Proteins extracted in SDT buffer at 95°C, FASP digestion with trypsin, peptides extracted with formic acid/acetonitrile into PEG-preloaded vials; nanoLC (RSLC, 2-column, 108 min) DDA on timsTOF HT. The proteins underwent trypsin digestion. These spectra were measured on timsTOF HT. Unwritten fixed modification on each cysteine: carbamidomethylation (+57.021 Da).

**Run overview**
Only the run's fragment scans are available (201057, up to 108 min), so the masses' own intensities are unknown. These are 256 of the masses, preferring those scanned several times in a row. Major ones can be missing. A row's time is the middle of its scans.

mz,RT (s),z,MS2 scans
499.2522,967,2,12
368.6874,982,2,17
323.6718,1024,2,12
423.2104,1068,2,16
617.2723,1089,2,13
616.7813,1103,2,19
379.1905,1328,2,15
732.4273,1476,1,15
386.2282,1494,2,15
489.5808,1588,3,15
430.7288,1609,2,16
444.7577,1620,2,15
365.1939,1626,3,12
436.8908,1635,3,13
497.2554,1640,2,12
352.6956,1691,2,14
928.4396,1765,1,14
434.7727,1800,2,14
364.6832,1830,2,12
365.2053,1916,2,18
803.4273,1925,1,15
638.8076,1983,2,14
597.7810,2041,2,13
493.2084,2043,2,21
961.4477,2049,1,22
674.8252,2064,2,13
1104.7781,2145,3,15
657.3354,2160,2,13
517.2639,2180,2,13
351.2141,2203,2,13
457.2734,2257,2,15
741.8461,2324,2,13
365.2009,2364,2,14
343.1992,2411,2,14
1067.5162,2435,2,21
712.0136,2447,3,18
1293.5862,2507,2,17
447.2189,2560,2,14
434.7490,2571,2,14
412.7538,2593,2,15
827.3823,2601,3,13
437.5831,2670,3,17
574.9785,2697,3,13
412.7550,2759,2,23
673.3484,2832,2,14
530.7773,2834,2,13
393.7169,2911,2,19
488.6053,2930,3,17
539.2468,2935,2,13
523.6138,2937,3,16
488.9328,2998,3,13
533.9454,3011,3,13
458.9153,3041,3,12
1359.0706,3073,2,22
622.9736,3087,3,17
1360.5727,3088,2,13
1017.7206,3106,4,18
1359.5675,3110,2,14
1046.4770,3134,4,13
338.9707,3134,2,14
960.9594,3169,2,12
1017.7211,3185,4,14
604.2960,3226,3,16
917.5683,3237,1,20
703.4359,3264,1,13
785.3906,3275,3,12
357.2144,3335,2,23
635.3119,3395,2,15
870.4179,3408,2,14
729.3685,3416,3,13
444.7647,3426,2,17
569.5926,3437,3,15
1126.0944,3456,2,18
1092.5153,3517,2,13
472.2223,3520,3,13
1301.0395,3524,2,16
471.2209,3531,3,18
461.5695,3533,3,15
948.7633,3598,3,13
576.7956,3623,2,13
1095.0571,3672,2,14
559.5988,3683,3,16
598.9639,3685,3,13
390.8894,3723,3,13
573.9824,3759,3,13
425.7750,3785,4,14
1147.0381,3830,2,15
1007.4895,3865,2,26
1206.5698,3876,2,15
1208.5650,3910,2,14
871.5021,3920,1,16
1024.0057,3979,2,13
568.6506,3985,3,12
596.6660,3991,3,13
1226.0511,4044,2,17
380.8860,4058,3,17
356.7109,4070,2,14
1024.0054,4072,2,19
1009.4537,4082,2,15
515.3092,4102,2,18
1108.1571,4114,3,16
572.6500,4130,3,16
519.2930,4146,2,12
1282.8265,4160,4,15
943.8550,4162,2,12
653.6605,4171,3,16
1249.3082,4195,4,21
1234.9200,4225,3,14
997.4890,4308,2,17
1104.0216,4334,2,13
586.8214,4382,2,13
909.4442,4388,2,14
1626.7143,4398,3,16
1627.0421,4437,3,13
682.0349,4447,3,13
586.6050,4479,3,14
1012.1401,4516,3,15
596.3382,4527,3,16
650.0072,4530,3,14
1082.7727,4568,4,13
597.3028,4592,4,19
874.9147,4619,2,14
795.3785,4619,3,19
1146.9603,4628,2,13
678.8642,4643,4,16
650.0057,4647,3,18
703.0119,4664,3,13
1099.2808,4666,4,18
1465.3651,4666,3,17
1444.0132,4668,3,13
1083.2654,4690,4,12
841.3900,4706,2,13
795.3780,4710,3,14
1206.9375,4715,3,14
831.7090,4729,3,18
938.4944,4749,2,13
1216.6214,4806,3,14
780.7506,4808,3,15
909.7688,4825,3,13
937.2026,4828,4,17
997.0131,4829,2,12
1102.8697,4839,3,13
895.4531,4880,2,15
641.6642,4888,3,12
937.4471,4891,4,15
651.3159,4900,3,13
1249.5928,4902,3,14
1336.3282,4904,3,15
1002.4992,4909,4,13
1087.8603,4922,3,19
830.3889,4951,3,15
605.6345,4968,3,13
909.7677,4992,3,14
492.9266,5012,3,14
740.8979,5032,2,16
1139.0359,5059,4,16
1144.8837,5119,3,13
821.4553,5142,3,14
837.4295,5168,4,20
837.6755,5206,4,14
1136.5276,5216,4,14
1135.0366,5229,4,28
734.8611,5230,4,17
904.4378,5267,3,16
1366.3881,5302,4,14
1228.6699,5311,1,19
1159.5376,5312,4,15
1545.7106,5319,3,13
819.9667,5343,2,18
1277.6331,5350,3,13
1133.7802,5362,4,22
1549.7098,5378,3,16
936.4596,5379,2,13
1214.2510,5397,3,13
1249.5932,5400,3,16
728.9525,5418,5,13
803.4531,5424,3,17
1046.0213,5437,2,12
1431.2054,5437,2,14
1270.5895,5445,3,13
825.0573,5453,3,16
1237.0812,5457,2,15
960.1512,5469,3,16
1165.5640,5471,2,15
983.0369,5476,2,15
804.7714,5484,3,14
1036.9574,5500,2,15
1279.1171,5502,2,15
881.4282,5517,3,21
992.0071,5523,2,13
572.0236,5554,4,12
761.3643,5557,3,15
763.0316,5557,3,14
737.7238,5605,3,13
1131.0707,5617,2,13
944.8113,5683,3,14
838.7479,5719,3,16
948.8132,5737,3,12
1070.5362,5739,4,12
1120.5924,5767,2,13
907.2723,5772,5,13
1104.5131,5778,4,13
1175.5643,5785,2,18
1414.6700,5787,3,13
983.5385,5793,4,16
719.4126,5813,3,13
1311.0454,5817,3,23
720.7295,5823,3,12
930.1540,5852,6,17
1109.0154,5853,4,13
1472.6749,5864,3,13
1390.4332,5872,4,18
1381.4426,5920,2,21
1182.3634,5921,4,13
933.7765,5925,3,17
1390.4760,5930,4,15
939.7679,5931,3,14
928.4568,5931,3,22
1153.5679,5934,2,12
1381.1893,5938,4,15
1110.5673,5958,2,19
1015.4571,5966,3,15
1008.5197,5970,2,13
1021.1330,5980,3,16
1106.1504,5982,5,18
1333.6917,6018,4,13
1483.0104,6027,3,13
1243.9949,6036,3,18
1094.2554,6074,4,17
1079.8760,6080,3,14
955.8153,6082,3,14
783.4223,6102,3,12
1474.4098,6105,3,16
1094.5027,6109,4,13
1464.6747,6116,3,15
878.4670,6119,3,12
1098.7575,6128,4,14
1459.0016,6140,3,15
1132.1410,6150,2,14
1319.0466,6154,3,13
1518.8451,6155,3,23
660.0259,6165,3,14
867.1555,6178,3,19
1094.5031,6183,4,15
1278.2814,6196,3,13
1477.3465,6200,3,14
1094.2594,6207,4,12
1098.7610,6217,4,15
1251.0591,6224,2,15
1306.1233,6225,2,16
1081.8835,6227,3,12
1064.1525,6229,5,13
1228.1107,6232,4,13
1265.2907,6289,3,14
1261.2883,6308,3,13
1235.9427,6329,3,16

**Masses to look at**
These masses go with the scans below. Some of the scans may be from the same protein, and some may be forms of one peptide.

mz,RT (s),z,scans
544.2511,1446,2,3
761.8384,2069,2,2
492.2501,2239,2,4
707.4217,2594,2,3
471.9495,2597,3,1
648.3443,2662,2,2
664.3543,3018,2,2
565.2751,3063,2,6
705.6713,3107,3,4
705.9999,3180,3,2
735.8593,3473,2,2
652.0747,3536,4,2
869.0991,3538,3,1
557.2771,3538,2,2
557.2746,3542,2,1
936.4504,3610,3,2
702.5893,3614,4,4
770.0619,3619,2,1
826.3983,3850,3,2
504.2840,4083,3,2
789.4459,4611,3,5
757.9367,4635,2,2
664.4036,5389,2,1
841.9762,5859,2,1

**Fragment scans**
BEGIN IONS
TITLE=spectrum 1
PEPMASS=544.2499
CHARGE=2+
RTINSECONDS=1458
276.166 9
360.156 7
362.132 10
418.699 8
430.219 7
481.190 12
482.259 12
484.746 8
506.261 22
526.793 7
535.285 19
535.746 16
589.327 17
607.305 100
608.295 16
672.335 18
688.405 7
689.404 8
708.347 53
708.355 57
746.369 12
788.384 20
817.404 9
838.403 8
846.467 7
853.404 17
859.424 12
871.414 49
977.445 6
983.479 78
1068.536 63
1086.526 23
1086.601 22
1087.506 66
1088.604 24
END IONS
Ion assignments:
* 276.166 = y2 +TR
* 506.261 = y4 +TE
* 607.305 = y5 +T
* 708.355 = y6 +T
* 871.414 = y7 +Y
* 481.190 = b4
* 853.404 = y7-18
* 362.132 = b3-18
* 535.746 = prec-17^2
Best hit: DTYTTTETR (high, 99%)

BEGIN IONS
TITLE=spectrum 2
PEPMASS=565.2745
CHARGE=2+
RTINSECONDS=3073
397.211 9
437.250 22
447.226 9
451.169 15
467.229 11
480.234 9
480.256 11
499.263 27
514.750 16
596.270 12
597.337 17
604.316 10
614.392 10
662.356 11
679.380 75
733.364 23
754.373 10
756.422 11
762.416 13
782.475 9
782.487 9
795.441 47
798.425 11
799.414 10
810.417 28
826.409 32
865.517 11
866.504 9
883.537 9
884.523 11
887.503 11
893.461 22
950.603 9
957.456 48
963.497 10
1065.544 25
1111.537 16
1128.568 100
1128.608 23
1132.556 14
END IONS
Ion assignments:
* 437.250 = y3 +YVR
* 679.380 = y5 +IE
* 810.417 = y6 +M
* 957.456 = y7 +M(+15.99)
* 514.750 = y8^2 +A
* 451.169 = b4
* 662.356 = y5-17
* 893.461 = y7-64
Best hit: TAM(+15.99)MIEYVR (low, 60%); else TAMM(+15.99)IEYVR (low, 40%)
The fragments leave the site open.
Source protein: Uncharacterized protein (A0A6M4B9Q4, Pseudomonas phage Epa15)

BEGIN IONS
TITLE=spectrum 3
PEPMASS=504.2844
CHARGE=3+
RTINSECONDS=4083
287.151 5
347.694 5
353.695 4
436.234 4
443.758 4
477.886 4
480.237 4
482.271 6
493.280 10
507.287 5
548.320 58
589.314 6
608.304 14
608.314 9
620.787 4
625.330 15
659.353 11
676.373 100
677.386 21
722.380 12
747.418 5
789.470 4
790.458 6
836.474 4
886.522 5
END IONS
Ion assignments:
* 548.320 = y4
* 676.373 = y5 +Q
* 789.470 = y6 +L
* 886.522 = y7 +P
* 443.758 = y7^2
* 625.330 = b6
* 722.380 = b7 +P
* 482.271 = b9^2 +LQ
* 659.353 = y5-17
* 493.280 = b5-17
* 608.304 = b6-17
Best hit: QGKPVDPLQYLPR (fairly high, 90%)

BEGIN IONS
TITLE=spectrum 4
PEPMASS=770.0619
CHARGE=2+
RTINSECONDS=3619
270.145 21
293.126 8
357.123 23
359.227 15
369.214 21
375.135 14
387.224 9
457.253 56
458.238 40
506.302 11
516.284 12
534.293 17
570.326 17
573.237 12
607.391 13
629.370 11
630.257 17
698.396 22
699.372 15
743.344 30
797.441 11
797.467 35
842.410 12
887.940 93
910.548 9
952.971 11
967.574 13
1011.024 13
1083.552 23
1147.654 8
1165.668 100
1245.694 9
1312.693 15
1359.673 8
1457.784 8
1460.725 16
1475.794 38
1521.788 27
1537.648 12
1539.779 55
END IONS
Ion assignments: -
Best hit: none found

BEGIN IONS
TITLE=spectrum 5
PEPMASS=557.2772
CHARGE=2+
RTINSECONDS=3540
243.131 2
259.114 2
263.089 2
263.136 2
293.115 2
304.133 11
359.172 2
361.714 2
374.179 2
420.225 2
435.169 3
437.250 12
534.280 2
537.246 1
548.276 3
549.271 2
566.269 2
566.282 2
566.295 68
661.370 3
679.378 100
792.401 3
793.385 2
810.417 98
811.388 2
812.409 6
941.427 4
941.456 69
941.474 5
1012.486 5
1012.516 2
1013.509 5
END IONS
Ion assignments:
* 437.250 = y3 +YVR
* 566.295 = y4 +E
* 679.378 = y5 +I
* 810.417 = y6 +M
* 941.456 = y7 +M
* 1012.486 = y8 +A
* 304.133 = b3 +TAM
* 435.169 = b4 +M
* 420.225 = y3-17
* 549.271 = y4-17
* 661.370 = y5-18
* 792.401 = y6-18
* 793.385 = y6-17
* 548.276 = prec-18^2
* 263.089 = int(MM)
* 293.115 = int(EY)
Best hit: TAMMIEYVR (high, 99%)
Source protein: Uncharacterized protein (A0A6M4B9Q4, Pseudomonas phage Epa15)

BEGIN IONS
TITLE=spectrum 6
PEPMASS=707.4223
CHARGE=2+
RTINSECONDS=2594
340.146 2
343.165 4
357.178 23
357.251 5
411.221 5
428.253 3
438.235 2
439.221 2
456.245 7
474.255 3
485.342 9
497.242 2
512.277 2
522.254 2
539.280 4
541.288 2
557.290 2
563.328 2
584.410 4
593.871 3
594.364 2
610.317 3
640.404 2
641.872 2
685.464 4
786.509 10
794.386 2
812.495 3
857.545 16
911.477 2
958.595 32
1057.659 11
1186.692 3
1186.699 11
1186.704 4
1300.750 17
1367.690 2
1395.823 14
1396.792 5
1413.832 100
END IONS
Ion assignments:
* 357.251 = y3 +PIK
* 485.342 = y4 +K
* 584.410 = y5 +V
* 685.464 = y6 +T
* 786.509 = y7 +T
* 857.545 = y8 +A
* 958.595 = y9 +T
* 1057.659 = y10 +V
* 1186.704 = y11 +E
* 1300.750 = y12 +N
* 357.178 = b3 +INE
* 456.245 = b4 +V
* 557.290 = b5 +T
* 641.872 = y12-18^2
* 340.146 = b3-17
* 438.235 = b4-18
* 439.221 = b4-17
* 539.280 = b5-18
* 610.317 = b6-18
* 911.477 = b9-18
* 428.253 = a4
* 1413.832 = prec
Best hit: INEVTATTVKPIK (high, 99%)

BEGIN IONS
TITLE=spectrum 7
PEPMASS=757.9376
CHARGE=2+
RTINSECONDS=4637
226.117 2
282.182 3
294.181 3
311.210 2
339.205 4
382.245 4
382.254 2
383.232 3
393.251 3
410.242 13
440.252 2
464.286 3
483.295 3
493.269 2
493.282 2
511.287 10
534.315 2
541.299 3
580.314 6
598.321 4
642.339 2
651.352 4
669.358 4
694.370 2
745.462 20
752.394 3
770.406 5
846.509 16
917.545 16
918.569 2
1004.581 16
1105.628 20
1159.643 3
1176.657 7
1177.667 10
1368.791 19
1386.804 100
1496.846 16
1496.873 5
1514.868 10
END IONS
Ion assignments:
* 294.181 = y2 +FK
* 393.251 = y3 +V
* 464.286 = y4 +A
* 745.462 = y7 +PIA
* 846.509 = y8 +T
* 917.545 = y9 +A
* 1004.581 = y10 +S
* 1105.628 = y11 +T
* 1176.657 = y12 +A
* 1386.804 = y14 +PI
* 226.117 = b3 +GAP
* 339.205 = b4 +I
* 410.242 = b5 +A
* 511.287 = b6 +T
* 598.321 = b7 +S
* 669.358 = b8 +A
* 770.406 = b9 +T
* 1159.643 = y12-17
* 1368.791 = y14-18
* 493.282 = b6-18
* 580.314 = b7-18
* 651.352 = b8-18
* 752.394 = b9-18
* 311.210 = a4
* 382.245 = a5
* 483.295 = a6
* 1514.868 = prec
* 282.182 = int(API)
* 383.232 = int(PIAT)
* 541.299 = int(PIATSA)
* 1177.667 = y12 isotope
Best hit: GAPIATSATPIAAVFK (high, 99%)

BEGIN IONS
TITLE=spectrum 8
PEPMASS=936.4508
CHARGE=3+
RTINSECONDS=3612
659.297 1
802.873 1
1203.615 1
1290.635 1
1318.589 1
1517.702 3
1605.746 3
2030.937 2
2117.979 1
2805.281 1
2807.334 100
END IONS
Ion assignments:
* 1290.635 = y13
* 659.297 = b11^2
* 1517.702 = b13 +TV
* 802.873 = b14^2 +S
* 2030.937 = b18
* 2117.979 = b19 +S
* 2807.334 = prec
Best hit: SDKEQSGHYWVTVSPTDLSSASAAQR (low, 60%)
Source protein: Uncharacterized protein (A0A6M4B9Q4, Pseudomonas phage Epa15), if the peptide is right

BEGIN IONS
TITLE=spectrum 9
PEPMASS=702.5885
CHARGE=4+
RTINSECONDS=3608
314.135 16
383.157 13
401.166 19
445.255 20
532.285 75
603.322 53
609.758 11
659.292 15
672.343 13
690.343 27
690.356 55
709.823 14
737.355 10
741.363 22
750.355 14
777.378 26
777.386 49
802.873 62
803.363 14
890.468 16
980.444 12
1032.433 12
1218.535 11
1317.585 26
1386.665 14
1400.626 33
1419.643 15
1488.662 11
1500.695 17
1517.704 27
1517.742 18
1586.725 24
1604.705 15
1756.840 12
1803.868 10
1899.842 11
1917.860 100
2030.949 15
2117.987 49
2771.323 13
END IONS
Ion assignments:
* 445.255 = y4
* 532.285 = y5 +S
* 603.322 = y6 +A
* 690.356 = y7 +S
* 777.386 = y8 +S
* 890.468 = y9 +L
* 1032.433 = b9
* 1218.535 = b10 +W
* 609.758 = b10^2
* 1317.585 = b11 +V
* 659.292 = b11^2
* 709.823 = b12^2 +T
* 1517.704 = b13 +V
* 802.873 = b14^2 +S
* 1917.860 = b17 +PTD
* 2030.949 = b18 +L
* 2117.987 = b19 +S
* 672.343 = y7-18
* 737.355 = y15-17^2
* 314.135 = b3-17
* 1400.626 = b12-18
* 1500.695 = b13-17
* 750.355 = b13-18^2
* 1586.725 = b14-18
* 1899.842 = b17-18
* 401.166 = int(SPTD)
Best hit: SDKEQSGHYWVTVSPTDLSSASAAQR (fairly high, 90%)
Source protein: Uncharacterized protein (A0A6M4B9Q4, Pseudomonas phage Epa15)

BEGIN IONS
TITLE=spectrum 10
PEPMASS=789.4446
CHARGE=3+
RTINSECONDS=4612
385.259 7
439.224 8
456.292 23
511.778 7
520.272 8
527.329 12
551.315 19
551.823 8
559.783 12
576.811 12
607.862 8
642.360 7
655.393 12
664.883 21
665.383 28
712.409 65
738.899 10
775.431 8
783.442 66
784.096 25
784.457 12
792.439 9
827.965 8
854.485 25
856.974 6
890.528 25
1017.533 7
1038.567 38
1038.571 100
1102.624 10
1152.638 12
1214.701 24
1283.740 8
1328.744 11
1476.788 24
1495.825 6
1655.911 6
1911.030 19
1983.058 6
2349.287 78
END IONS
Ion assignments:
* 385.259 = y3 +PLR
* 456.292 = y4 +A
* 527.329 = y5 +A
* 655.393 = y6 +Q
* 712.409 = y7 +G
* 783.442 = y8 +A
* 854.485 = y9 +A
* 1038.571 = y11 +PS
* 576.811 = y12^2 +N
* 1476.788 = y15 +PNL
* 738.899 = y15^2
* 890.528 = b8
* 551.315 = b10^2 +PN
* 1214.701 = b11 +L
* 607.862 = b11^2
* 1328.744 = b12 +N
* 664.883 = b12^2
* 792.439 = b15^2 +PSA
* 827.965 = b16^2 +A
* 1911.030 = b19 +GQA
* 1495.825 = b14-17
* 665.383 = b12^2 isotope
Best hit: VVIWLHAAPNLNPSAAGQAAPLR (high, 99%)

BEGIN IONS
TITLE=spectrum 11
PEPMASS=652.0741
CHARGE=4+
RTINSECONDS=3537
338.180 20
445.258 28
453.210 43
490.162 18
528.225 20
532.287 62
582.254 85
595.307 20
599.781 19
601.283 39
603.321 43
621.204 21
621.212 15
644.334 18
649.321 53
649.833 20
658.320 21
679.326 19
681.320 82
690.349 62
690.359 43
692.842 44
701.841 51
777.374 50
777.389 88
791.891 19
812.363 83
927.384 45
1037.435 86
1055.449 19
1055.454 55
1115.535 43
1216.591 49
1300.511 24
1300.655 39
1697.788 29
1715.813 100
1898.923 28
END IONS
Relative to scan 9, the neutral mass is about 202.06 Da lighter. The peaks in common include scan 9's y4, y5, y6, y7 and y8. Moved by the same mass, divided by the ion's charge: that scan's b11 to 1115.535 (b9 here), b14^2 to 701.841 (b12^2 here), b17 to 1715.813 (b15 here).
Ion assignments:
* 445.258 = y4
* 532.287 = y5 +S
* 603.321 = y6 +A
* 690.349 = y7 +S
* 777.389 = y8 +S
* 1115.535 = b9
* 1216.591 = b10 +T
* 658.320 = b11^2 +V
* 701.841 = b12^2 +S
* 1715.813 = b15 +PTD
* 812.363 = b7-18
* 599.781 = b10-18^2
* 649.321 = b11-18^2
* 692.842 = b12-18^2
* 791.891 = b14-18^2
* 1697.788 = b15-18
* 1898.923 = b17-17
* 601.283 = int(PTDLSS)
Best hit: KEQSGHYWVTVSPTDLSSASAAQR (fairly high, 90%)
Source protein: Uncharacterized protein (A0A6M4B9Q4, Pseudomonas phage Epa15)

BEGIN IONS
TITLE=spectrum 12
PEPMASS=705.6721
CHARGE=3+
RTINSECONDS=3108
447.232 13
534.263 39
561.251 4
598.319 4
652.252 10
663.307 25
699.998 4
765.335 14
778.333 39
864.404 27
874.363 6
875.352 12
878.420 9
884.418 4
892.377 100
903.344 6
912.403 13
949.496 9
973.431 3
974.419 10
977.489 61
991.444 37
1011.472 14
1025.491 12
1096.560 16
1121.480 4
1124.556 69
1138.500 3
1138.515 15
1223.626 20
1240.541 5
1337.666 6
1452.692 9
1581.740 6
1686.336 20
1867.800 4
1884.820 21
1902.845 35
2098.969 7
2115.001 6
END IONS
Ion assignments:
* 447.232 = y4
* 534.263 = y5 +S
* 663.307 = y6 +E
* 778.333 = y7 +D
* 892.377 = y8 +N
* 991.444 = y9 +V
* 1138.515 = y10 +F
* 1902.845 = y16
* 864.404 = b7
* 977.489 = b8 +L
* 1124.556 = b9 +F
* 1223.626 = b10 +V
* 1337.666 = b11 +N
* 1452.692 = b12 +D
* 1581.740 = b13 +E
* 874.363 = y8-18
* 875.352 = y8-17
* 973.431 = y9-18
* 974.419 = y9-17
* 1121.480 = y10-17
* 561.251 = y10-17^2
* 1884.820 = y16-18
* 949.496 = a8
* 1096.560 = a9
* 699.998 = prec-17^3
* 2115.001 = prec
* 652.252 = int(PHQCE)
* 765.335 = int(PHQCEL)
Best hit: VIPHQCELFVNDESGTNR (high, 99%)
Source protein: Uncharacterized protein (A0A6M4B9Q4, Pseudomonas phage Epa15)

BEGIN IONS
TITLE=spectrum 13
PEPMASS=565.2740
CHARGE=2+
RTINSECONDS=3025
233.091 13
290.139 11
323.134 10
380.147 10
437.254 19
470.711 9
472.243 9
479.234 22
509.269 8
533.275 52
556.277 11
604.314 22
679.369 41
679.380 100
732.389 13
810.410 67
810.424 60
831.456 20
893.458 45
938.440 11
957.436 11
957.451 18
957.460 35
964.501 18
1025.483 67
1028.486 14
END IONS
Against scan 5, the neutral mass is about 15.99 Da heavier. Recurring here: scan 5's y3, y5 and y6. Moved by the same mass: that scan's y7 to 957.451, y8 to 1028.486.
Ion assignments:
* 437.254 = y3 +YVR
* 679.380 = y5 +IE
* 810.424 = y6 +M
* 957.451 = y7 +M(+15.99)
* 479.234 = y7^2
* 1028.486 = y8 +A
* 893.458 = y7-64
* 964.501 = y8-64
* 533.275 = prec-64^2
* 556.277 = prec-18^2
Best hit: TAM(+15.99)MIEYVR (fairly high, 95%)
Source protein: Uncharacterized protein (A0A6M4B9Q4, Pseudomonas phage Epa15)

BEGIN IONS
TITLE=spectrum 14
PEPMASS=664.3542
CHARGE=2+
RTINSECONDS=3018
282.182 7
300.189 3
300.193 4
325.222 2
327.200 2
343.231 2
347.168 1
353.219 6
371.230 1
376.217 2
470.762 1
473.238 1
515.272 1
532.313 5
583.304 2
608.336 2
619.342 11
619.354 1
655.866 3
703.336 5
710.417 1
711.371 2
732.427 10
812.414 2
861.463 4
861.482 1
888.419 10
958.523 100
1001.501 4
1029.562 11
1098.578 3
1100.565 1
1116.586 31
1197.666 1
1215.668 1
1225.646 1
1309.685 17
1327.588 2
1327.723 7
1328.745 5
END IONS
Ion assignments:
* 347.168 = y3 +GDR
* 703.336 = y7
* 888.419 = y9 +GQ
* 1001.501 = y10 +I
* 1100.565 = y11 +V
* 327.200 = b3 +QVV
* 608.336 = b6-17
Best hit: QVVIGQGLADGDR (fairly high, 90%)

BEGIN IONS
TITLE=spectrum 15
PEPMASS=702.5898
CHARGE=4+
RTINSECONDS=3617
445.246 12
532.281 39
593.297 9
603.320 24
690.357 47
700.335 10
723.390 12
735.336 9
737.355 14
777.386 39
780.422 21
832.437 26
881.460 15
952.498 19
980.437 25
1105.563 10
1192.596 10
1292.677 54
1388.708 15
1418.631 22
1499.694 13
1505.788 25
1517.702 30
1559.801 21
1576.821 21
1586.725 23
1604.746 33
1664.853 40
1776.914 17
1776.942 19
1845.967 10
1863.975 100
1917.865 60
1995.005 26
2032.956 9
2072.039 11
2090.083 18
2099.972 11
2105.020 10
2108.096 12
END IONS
Same precursor as scan 9 and at about the same time. The peaks in common include that scan's b13, b17, y4, y5, y6, y7 and y8.
Ion assignments:
* 445.246 = y4
* 532.281 = y5 +S
* 603.320 = y6 +A
* 690.357 = y7 +S
* 777.386 = y8 +S
* 1418.631 = b12
* 1517.702 = b13 +V
* 1604.746 = b14 +S
* 1917.865 = b17 +PTD
* 593.297 = y12-18^2
* 737.355 = y15-17^2
* 1499.694 = b13-18
* 1586.725 = b14-18
* 2099.972 = b19-18
Best hit: SDKEQSGHYWVTVSPTDLSSASAAQR (fairly high, 90%)
Source protein: Uncharacterized protein (A0A6M4B9Q4, Pseudomonas phage Epa15)

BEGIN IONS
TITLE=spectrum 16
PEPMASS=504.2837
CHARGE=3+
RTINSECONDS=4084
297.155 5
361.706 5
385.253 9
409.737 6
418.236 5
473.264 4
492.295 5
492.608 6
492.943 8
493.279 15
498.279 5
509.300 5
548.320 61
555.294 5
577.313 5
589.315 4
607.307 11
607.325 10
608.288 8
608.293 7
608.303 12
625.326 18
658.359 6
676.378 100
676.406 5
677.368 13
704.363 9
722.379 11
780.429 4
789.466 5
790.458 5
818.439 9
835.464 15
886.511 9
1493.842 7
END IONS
The same precursor as scan 3 and at about the same time. Recurring here: that scan's b6, b7, y4, y5, y6 and y7.
Ion assignments:
* 385.253 = y3 +LPR
* 548.320 = y4 +Y
* 676.378 = y5 +Q
* 789.466 = y6 +L
* 886.511 = y7 +P
* 625.326 = b6
* 722.379 = b7 +P
* 835.464 = b8 +L
* 418.236 = b8^2
* 297.155 = b3-17
* 492.295 = b5-18
* 493.279 = b5-17
* 607.325 = b6-18
* 608.303 = b6-17
* 704.363 = b7-18
* 818.439 = b8-17
* 473.264 = b9-18^2
* 555.294 = b10-17^2
* 498.279 = prec-18^3
Best hit: QGKPVDPLQYLPR (fairly high, 90%)

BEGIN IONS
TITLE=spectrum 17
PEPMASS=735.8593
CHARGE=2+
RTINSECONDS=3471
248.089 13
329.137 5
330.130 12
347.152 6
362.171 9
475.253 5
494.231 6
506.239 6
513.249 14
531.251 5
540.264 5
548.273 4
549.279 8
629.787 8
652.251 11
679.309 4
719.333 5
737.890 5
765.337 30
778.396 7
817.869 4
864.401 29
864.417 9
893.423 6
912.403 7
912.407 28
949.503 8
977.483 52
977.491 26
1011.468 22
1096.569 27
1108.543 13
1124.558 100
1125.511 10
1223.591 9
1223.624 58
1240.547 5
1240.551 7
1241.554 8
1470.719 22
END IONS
Against scan 12, the neutral mass is about 644.29 Da lighter. Recurring here: that scan's b7, b8, b9 and b10. Shifted by that mass: scan 12's y8 to 248.089 (y2 here), y9 to 347.152 (y3 here), y10 to 494.231 (y4 here).
Ion assignments:
* 248.089 = y2 +ND
* 347.152 = y3 +V
* 494.231 = y4 +F
* 629.787 = y10^2
* 864.401 = b7
* 977.491 = b8 +L
* 1124.558 = b9 +F
* 1223.624 = b10 +V
* 330.130 = y3-17
* 719.333 = y6-17
* 1240.547 = y10-18
* 1096.569 = a9
* 652.251 = int(PHQCE)
* 765.337 = int(PHQCEL)
* 1241.554 = y10-18 isotope
Best hit: VIPHQCELFVND (fairly high, 85%)
Source protein: Uncharacterized protein (A0A6M4B9Q4, Pseudomonas phage Epa15)

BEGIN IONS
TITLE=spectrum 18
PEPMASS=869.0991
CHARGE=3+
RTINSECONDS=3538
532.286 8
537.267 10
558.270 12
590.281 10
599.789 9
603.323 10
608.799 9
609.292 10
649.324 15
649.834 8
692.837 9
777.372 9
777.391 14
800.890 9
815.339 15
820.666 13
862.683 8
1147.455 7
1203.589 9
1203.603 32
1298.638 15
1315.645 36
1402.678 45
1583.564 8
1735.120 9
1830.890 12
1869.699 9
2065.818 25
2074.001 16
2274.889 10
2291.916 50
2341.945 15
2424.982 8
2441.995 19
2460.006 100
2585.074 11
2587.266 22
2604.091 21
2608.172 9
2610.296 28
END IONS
Same neutral mass as scan 11, at another charge and at about the same time. Shared peaks include scan 11's y5, y6 and y8.
Ion assignments:
* 532.286 = y5
* 603.323 = y6 +A
* 777.391 = y8 +SS
* 1203.603 = y12
* 558.270 = b9^2
* 608.799 = b10^2 +T
* 1315.645 = b11 +V
* 1402.678 = b12 +S
* 800.890 = b14^2 +PT
* 2074.001 = b19
* 599.789 = b10-18^2
* 1298.638 = b11-17
* 649.324 = b11-18^2
* 692.837 = b12-18^2
Best hit: KEQSGHYWVTVSPTDLSSASAAQR (fairly high, 90%)
Source protein: Uncharacterized protein (A0A6M4B9Q4, Pseudomonas phage Epa15)

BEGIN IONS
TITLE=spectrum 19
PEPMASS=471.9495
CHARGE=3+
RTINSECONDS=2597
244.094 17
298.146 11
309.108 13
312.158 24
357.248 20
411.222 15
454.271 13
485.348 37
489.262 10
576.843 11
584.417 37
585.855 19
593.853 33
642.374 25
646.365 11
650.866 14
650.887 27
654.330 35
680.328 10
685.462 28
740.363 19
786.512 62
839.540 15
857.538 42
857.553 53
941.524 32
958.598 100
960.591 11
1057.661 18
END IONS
Same neutral mass as scan 6, in a different charge state and at about the same time. Shared peaks include that scan's y3, y4, y5, y6, y7, y8, y9 and y10.
Ion assignments:
* 357.248 = y3 +PIK
* 485.348 = y4 +K
* 584.417 = y5 +V
* 685.462 = y6 +T
* 786.512 = y7 +T
* 857.553 = y8 +A
* 958.598 = y9 +T
* 1057.661 = y10 +V
* 593.853 = y11^2 +E
* 650.887 = y12^2 +N
* 839.540 = y8-18
* 642.374 = y12-17^2
* 244.094 = int(NE)
Best hit: INEVTATTVKPIK (high, 99%)

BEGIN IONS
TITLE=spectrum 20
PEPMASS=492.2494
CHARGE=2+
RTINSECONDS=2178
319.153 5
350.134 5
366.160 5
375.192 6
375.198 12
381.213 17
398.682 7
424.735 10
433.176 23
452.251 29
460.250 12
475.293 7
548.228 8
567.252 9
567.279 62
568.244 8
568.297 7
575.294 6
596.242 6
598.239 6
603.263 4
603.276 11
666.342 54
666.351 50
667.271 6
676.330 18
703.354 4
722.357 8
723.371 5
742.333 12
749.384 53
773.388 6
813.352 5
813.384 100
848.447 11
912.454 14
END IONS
Ion assignments:
* 381.213 = y3 +YAK
* 452.251 = y4 +A
* 567.279 = y5 +D
* 666.342 = y6 +V
* 813.384 = y7 +M(+15.99)
* 912.454 = y8 +V
* 603.276 = b6
* 749.384 = y7-64
* 398.682 = y7-17^2
* 848.447 = y8-64
* 773.388 = b8-64
* 460.250 = prec-64^2
* 350.134 = int(DAY)
* 433.176 = int(M(+15.99)VDA)
Best hit: AVM(+15.99)VDAYAK (high, 99%)

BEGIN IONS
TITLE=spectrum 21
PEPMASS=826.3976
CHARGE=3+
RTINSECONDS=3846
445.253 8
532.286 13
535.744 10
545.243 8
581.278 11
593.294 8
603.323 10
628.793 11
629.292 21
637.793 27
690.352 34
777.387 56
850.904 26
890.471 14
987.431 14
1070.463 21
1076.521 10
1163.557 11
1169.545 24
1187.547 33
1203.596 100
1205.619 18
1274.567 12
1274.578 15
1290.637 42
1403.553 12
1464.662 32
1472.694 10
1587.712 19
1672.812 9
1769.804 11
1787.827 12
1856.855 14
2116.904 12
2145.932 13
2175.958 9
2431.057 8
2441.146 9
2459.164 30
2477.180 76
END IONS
Relative to scan 11, this peptide measures about 128.10 Da lighter. Recurring here: scan 11's y4, y5, y6, y7 and y8. Moved by the same mass, divided by the ion's charge: that scan's b9 to 987.431 (b8 here), b12^2 to 637.793 (b11^2 here), b15 to 1587.712 (b14 here).
Ion assignments:
* 445.253 = y4
* 532.286 = y5 +S
* 603.323 = y6 +A
* 690.352 = y7 +S
* 777.387 = y8 +S
* 890.471 = y9 +L
* 1203.596 = y12 +PTD
* 1290.637 = y13 +S
* 987.431 = b8
* 1187.547 = b10 +TV
* 1274.578 = b11 +S
* 637.793 = b11^2
* 1472.694 = b13 +PT
* 1587.712 = b14 +D
* 850.904 = b15^2 +L
* 1787.827 = b16 +S
* 593.294 = y12-18^2
* 1070.463 = b9-18
* 535.744 = b9-18^2
* 1169.545 = b10-18
* 628.793 = b11-18^2
* 629.292 = b11-17^2
* 1769.804 = b16-18
* 1856.855 = b17-18
* 2477.180 = prec
Best hit: EQSGHYWVTVSPTDLSSASAAQR (fairly high, 90%)
Source protein: Uncharacterized protein (A0A6M4B9Q4, Pseudomonas phage Epa15)

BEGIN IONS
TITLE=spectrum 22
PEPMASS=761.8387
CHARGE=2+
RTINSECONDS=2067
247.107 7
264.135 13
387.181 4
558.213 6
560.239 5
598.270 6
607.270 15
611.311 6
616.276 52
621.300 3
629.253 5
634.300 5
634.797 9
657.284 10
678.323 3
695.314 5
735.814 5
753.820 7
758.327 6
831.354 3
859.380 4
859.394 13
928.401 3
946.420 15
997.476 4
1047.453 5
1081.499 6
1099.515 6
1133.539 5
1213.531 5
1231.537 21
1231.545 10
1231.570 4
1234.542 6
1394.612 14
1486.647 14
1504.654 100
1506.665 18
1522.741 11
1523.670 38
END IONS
Ion assignments:
* 558.213 = y5
* 657.284 = y6 +V
* 758.327 = y7 +T
* 859.380 = y8 +T
* 946.420 = y9 +S
* 1047.453 = y10 +T
* 1231.545 = y12 +PS
* 616.276 = y12^2
* 1394.612 = y13 +Y
* 695.314 = b13^2
* 928.401 = y9-18
* 1213.531 = y12-18
* 607.270 = y12-18^2
* 560.239 = b5-17
* 264.135 = a2
Best hit: QYPSTSTTVEGHTD (high, 99%)

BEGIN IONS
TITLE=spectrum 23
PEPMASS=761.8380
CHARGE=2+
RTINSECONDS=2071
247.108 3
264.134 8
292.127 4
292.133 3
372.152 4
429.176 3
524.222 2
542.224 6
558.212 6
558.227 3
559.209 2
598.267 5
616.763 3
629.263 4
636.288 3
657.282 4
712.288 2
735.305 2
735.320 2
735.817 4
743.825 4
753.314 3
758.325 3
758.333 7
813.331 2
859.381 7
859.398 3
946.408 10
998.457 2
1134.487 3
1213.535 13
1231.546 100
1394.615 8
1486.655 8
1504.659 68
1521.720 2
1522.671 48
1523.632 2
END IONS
Same precursor as scan 22 and at about the same time. Shared peaks include that scan's y5, y6, y7, y8, y9, y12 and y13.
Ion assignments:
* 372.152 = y3 +HTD
* 429.176 = y4 +G
* 558.212 = y5 +E
* 657.282 = y6 +V
* 758.333 = y7 +T
* 859.381 = y8 +T
* 946.408 = y9 +S
* 1134.487 = y11 +ST
* 1231.546 = y12 +P
* 1394.615 = y13 +Y
* 292.127 = b2 +QY
* 1213.535 = y12-18
* 636.288 = b12-17^2
* 264.134 = a2
* 753.314 = prec-17^2
* 1522.671 = prec
Best hit: QYPSTSTTVEGHTD (high, 99%)

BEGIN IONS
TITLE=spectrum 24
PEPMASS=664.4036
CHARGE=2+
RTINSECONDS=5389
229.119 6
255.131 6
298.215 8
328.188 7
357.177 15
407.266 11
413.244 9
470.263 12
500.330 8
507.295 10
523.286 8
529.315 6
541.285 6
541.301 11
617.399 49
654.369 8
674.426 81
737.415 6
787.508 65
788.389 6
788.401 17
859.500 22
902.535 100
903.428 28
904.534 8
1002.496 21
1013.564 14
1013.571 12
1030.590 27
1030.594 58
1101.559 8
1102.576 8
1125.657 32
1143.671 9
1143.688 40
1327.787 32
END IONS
Ion assignments:
* 407.266 = y3 +FIK
* 617.399 = y5 +PI
* 674.426 = y6 +G
* 787.508 = y7 +L
* 902.535 = y8 +D
* 1030.594 = y9 +Q
* 1143.671 = y10 +L
* 298.215 = b3 +LAL
* 541.301 = b5 +QD
* 1013.564 = y9-17
* 507.295 = y9-17^2
* 1125.657 = y10-18
* 523.286 = b5-18
* 229.119 = int(DL)
* 357.177 = int(LQD)
* 470.263 = int(LQDL)
Best hit: LALQDLGPIFIK (high, 99%)

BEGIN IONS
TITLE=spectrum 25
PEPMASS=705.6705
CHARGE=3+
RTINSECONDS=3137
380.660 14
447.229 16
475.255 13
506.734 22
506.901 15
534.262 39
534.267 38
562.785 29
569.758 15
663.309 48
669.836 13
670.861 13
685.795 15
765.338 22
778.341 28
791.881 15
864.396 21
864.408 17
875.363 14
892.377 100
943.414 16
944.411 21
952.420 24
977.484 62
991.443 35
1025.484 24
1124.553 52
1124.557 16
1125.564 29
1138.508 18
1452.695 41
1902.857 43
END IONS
The same precursor as scan 12 and at about the same time. Recurring here: that scan's y4, y5, y6, y7, y8, y9, y10 and y16.
Ion assignments:
* 447.229 = y4
* 534.262 = y5 +S
* 663.309 = y6 +E
* 778.341 = y7 +D
* 892.377 = y8 +N
* 991.443 = y9 +V
* 1138.508 = y10 +F
* 569.758 = y10^2
* 1902.857 = y16
* 864.408 = b7
* 977.484 = b8 +L
* 1124.557 = b9 +F
* 562.785 = b9^2
* 1452.695 = b12 +VND
* 380.660 = y7-18^2
* 875.363 = y8-17
* 943.414 = y16-17^2
* 765.338 = int(PHQCEL)
Best hit: VIPHQCELFVNDESGTNR (high, 99%)
Source protein: Uncharacterized protein (A0A6M4B9Q4, Pseudomonas phage Epa15)

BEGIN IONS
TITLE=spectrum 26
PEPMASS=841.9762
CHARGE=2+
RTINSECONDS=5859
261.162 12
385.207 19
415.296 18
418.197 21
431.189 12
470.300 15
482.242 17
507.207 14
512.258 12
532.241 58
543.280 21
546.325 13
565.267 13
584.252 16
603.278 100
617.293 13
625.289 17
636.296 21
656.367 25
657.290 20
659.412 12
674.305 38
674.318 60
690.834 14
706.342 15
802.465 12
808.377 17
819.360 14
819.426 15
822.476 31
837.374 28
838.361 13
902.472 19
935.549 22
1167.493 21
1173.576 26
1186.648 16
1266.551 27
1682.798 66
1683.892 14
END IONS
Ion assignments:
* 546.325 = y6
* 659.412 = y7 +L
* 822.476 = y8 +Y
* 935.549 = y9 +L
* 385.207 = b4
Best hit: LGDVLSYLYLGSAALK (fairly high, 90%)

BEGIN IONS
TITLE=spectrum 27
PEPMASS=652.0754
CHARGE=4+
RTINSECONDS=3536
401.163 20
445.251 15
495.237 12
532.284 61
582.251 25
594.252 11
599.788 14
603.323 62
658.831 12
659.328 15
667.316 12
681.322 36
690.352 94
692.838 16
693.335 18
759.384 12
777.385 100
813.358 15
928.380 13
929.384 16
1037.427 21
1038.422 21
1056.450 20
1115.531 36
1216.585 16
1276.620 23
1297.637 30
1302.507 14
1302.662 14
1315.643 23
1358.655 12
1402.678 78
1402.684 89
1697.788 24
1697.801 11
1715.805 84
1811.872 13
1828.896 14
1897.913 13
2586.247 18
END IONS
The same neutral mass as scan 18, at another charge and at about the same time. Shared peaks include that scan's b11, b12, y5, y6 and y8.
Ion assignments:
* 445.251 = y4
* 532.284 = y5 +S
* 603.323 = y6 +A
* 690.352 = y7 +S
* 777.385 = y8 +S
* 667.316 = b6
* 1115.531 = b9 +YWV
* 1216.585 = b10 +T
* 1315.643 = b11 +V
* 1402.678 = b12 +S
* 1715.805 = b15 +PTD
* 1828.896 = b16 +L
* 759.384 = y8-18
* 813.358 = b7-17
* 599.788 = b10-18^2
* 1297.637 = b11-18
* 692.838 = b12-18^2
* 693.335 = b12-17^2
* 1697.788 = b15-18
* 1811.872 = b16-17
* 1897.913 = b17-18
Best hit: KEQSGHYWVTVSPTDLSSASAAQR (fairly high, 90%)
Source protein: Uncharacterized protein (A0A6M4B9Q4, Pseudomonas phage Epa15)

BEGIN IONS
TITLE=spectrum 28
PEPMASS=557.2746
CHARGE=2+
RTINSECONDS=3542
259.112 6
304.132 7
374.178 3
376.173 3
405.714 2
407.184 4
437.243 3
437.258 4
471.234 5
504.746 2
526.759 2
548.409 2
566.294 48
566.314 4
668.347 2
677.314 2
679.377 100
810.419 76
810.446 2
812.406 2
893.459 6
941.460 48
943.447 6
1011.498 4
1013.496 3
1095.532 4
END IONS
The same precursor as scan 5 and at about the same time. The peaks in common include scan 5's b3, y4, y5, y6 and y7.
Ion assignments:
* 566.294 = y4
* 679.377 = y5 +I
* 810.419 = y6 +M
* 405.714 = y6^2
* 941.460 = y7 +M
* 471.234 = y7^2
* 304.132 = b3 +TAM
* 374.178 = int(MIE)
* 376.173 = int(MMI)
Best hit: TAMMIEYVR (high, 99%)
Source protein: Uncharacterized protein (A0A6M4B9Q4, Pseudomonas phage Epa15)

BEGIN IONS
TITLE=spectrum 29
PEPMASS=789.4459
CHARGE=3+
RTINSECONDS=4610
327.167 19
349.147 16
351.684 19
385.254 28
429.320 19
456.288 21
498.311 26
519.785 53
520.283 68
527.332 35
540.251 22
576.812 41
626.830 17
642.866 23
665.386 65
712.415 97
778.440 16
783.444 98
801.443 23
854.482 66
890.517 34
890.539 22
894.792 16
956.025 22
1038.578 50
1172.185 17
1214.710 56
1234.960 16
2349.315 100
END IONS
Same precursor as scan 10 and at about the same time. The peaks in common include scan 10's y3, y4, y5, y7, y8, y9, y11 and y12^2.
Ion assignments:
* 385.254 = y3 +PLR
* 456.288 = y4 +A
* 527.332 = y5 +A
* 712.415 = y7 +GQ
* 783.444 = y8 +A
* 854.482 = y9 +A
* 1038.578 = y11 +PS
* 519.785 = y11^2
* 576.812 = y12^2 +N
* 498.311 = b4
* 890.517 = b8
* 1214.710 = b11 +PNL
* 956.025 = b19^2
* 327.167 = int(PSAA)
* 520.283 = y11^2 isotope
Best hit: VVIWLHAAPNLNPSAAGQAAPLR (fairly high, 90%)

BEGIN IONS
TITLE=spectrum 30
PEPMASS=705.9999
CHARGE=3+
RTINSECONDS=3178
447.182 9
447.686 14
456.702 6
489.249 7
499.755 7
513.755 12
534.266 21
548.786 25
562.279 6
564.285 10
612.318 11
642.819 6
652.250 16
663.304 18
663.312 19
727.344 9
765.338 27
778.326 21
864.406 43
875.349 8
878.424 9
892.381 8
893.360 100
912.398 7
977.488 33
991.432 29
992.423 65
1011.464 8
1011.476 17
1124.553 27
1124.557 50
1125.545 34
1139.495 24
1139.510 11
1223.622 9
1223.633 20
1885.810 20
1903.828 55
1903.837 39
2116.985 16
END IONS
Compared with scan 12, the neutral mass is about 0.98 Da heavier. The peaks in common include scan 12's b7, b8, b9, b10, y5, y6 and y7. Shifted by that mass: that scan's y8 to 893.360, y9 to 992.423, y10 to 1139.495, y16 to 1903.828.
Ion assignments:
* 534.266 = y5
* 663.304 = y6 +E
* 778.326 = y7 +D
* 893.360 = y8 +N(+0.98)
* 447.182 = y8^2
* 992.423 = y9 +V
* 1139.495 = y10 +F
* 1903.828 = y16
* 864.406 = b7
* 977.488 = b8 +L
* 489.249 = b8^2
* 1124.557 = b9 +F
* 1223.622 = b10 +V
* 612.318 = b10^2
* 727.344 = b12^2 +N(+0.98)D
* 875.349 = y8-18
* 1885.810 = y16-18
* 652.250 = int(PHQCE)
* 765.338 = int(PHQCEL)
Best hit: VIPHQCELFVN(+0.98)DESGTNR (fairly high, 90%)
Source protein: Uncharacterized protein (A0A6M4B9Q4, Pseudomonas phage Epa15)

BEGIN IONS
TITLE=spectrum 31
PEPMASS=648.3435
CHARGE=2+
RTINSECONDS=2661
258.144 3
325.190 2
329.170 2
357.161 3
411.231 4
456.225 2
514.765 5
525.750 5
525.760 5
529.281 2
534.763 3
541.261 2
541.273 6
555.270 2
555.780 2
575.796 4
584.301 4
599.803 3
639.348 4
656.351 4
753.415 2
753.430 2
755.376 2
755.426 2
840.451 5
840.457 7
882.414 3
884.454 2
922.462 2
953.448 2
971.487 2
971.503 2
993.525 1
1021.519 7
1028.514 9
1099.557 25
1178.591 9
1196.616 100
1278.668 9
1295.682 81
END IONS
Ion assignments: -
Best hit: no reliable match

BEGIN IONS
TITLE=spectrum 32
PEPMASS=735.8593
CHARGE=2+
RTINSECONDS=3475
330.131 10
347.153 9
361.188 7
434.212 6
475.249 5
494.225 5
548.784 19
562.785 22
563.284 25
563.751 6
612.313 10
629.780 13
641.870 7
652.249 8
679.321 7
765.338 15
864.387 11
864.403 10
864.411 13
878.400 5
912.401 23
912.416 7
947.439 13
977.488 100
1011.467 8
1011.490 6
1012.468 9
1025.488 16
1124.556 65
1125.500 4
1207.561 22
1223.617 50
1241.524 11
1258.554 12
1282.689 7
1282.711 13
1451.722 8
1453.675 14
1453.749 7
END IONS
The same precursor as scan 17 and at about the same time. Shared peaks include that scan's b7, b8, b9, b10, y3, y4 and y10^2.
Ion assignments:
* 347.153 = y3 +VND
* 494.225 = y4 +F
* 1258.554 = y10
* 629.780 = y10^2
* 864.403 = b7
* 977.488 = b8 +L
* 1124.556 = b9 +F
* 562.785 = b9^2
* 1223.617 = b10 +V
* 612.313 = b10^2
* 330.131 = y3-17
* 1241.524 = y10-17
* 361.188 = int(FVN)
* 652.249 = int(PHQCE)
* 765.338 = int(PHQCEL)
* 563.284 = b9^2 isotope
Best hit: VIPHQCELFVND (fairly high, 85%)
Source protein: Uncharacterized protein (A0A6M4B9Q4, Pseudomonas phage Epa15)

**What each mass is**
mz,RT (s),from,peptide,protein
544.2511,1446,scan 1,DTYTTTETR,-
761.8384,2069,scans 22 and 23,QYPSTSTTVEGHTD,-
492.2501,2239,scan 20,AVM(+15.99)VDAYAK,-
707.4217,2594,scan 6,INEVTATTVKPIK,-
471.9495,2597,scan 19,INEVTATTVKPIK,-
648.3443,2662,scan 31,unknown,-
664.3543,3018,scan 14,QVVIGQGLADGDR,-
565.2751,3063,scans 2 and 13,TAM(+15.99)MIEYVR,Uncharacterized protein (A0A6M4B9Q4)
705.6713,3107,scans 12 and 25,VIPHQCELFVNDESGTNR,Uncharacterized protein (A0A6M4B9Q4)
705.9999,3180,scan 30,VIPHQCELFVN(+0.98)DESGTNR,Uncharacterized protein (A0A6M4B9Q4)
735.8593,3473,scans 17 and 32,VIPHQCELFVND,Uncharacterized protein (A0A6M4B9Q4)
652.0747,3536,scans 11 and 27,KEQSGHYWVTVSPTDLSSASAAQR,Uncharacterized protein (A0A6M4B9Q4)
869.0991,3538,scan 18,KEQSGHYWVTVSPTDLSSASAAQR,Uncharacterized protein (A0A6M4B9Q4)
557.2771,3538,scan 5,TAMMIEYVR,Uncharacterized protein (A0A6M4B9Q4)
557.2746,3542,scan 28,TAMMIEYVR,Uncharacterized protein (A0A6M4B9Q4)
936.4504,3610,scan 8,SDKEQSGHYWVTVSPTDLSSASAAQR (uncertain),"Uncharacterized protein (A0A6M4B9Q4), if the peptide is right"
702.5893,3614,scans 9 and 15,SDKEQSGHYWVTVSPTDLSSASAAQR,Uncharacterized protein (A0A6M4B9Q4)
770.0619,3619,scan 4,unknown,-
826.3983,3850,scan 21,EQSGHYWVTVSPTDLSSASAAQR,Uncharacterized protein (A0A6M4B9Q4)
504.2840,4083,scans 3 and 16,QGKPVDPLQYLPR,-
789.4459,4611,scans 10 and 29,VVIWLHAAPNLNPSAAGQAAPLR,-
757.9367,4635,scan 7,GAPIATSATPIAAVFK,-
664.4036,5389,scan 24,LALQDLGPIFIK,-
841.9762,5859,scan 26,LGDVLSYLYLGSAALK,-

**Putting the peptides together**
- Scans 2, 5, 9, 11, 12, 13, 15, 17, 18, 21, 25, 27, 28, 30 and 32: 6 peptides of Uncharacterized protein (A0A6M4B9Q4, Pseudomonas phage Epa15). These scans cover residues 2-27, 58-75 and 78-86 of its 103 residues. Scan 8 may belong here too.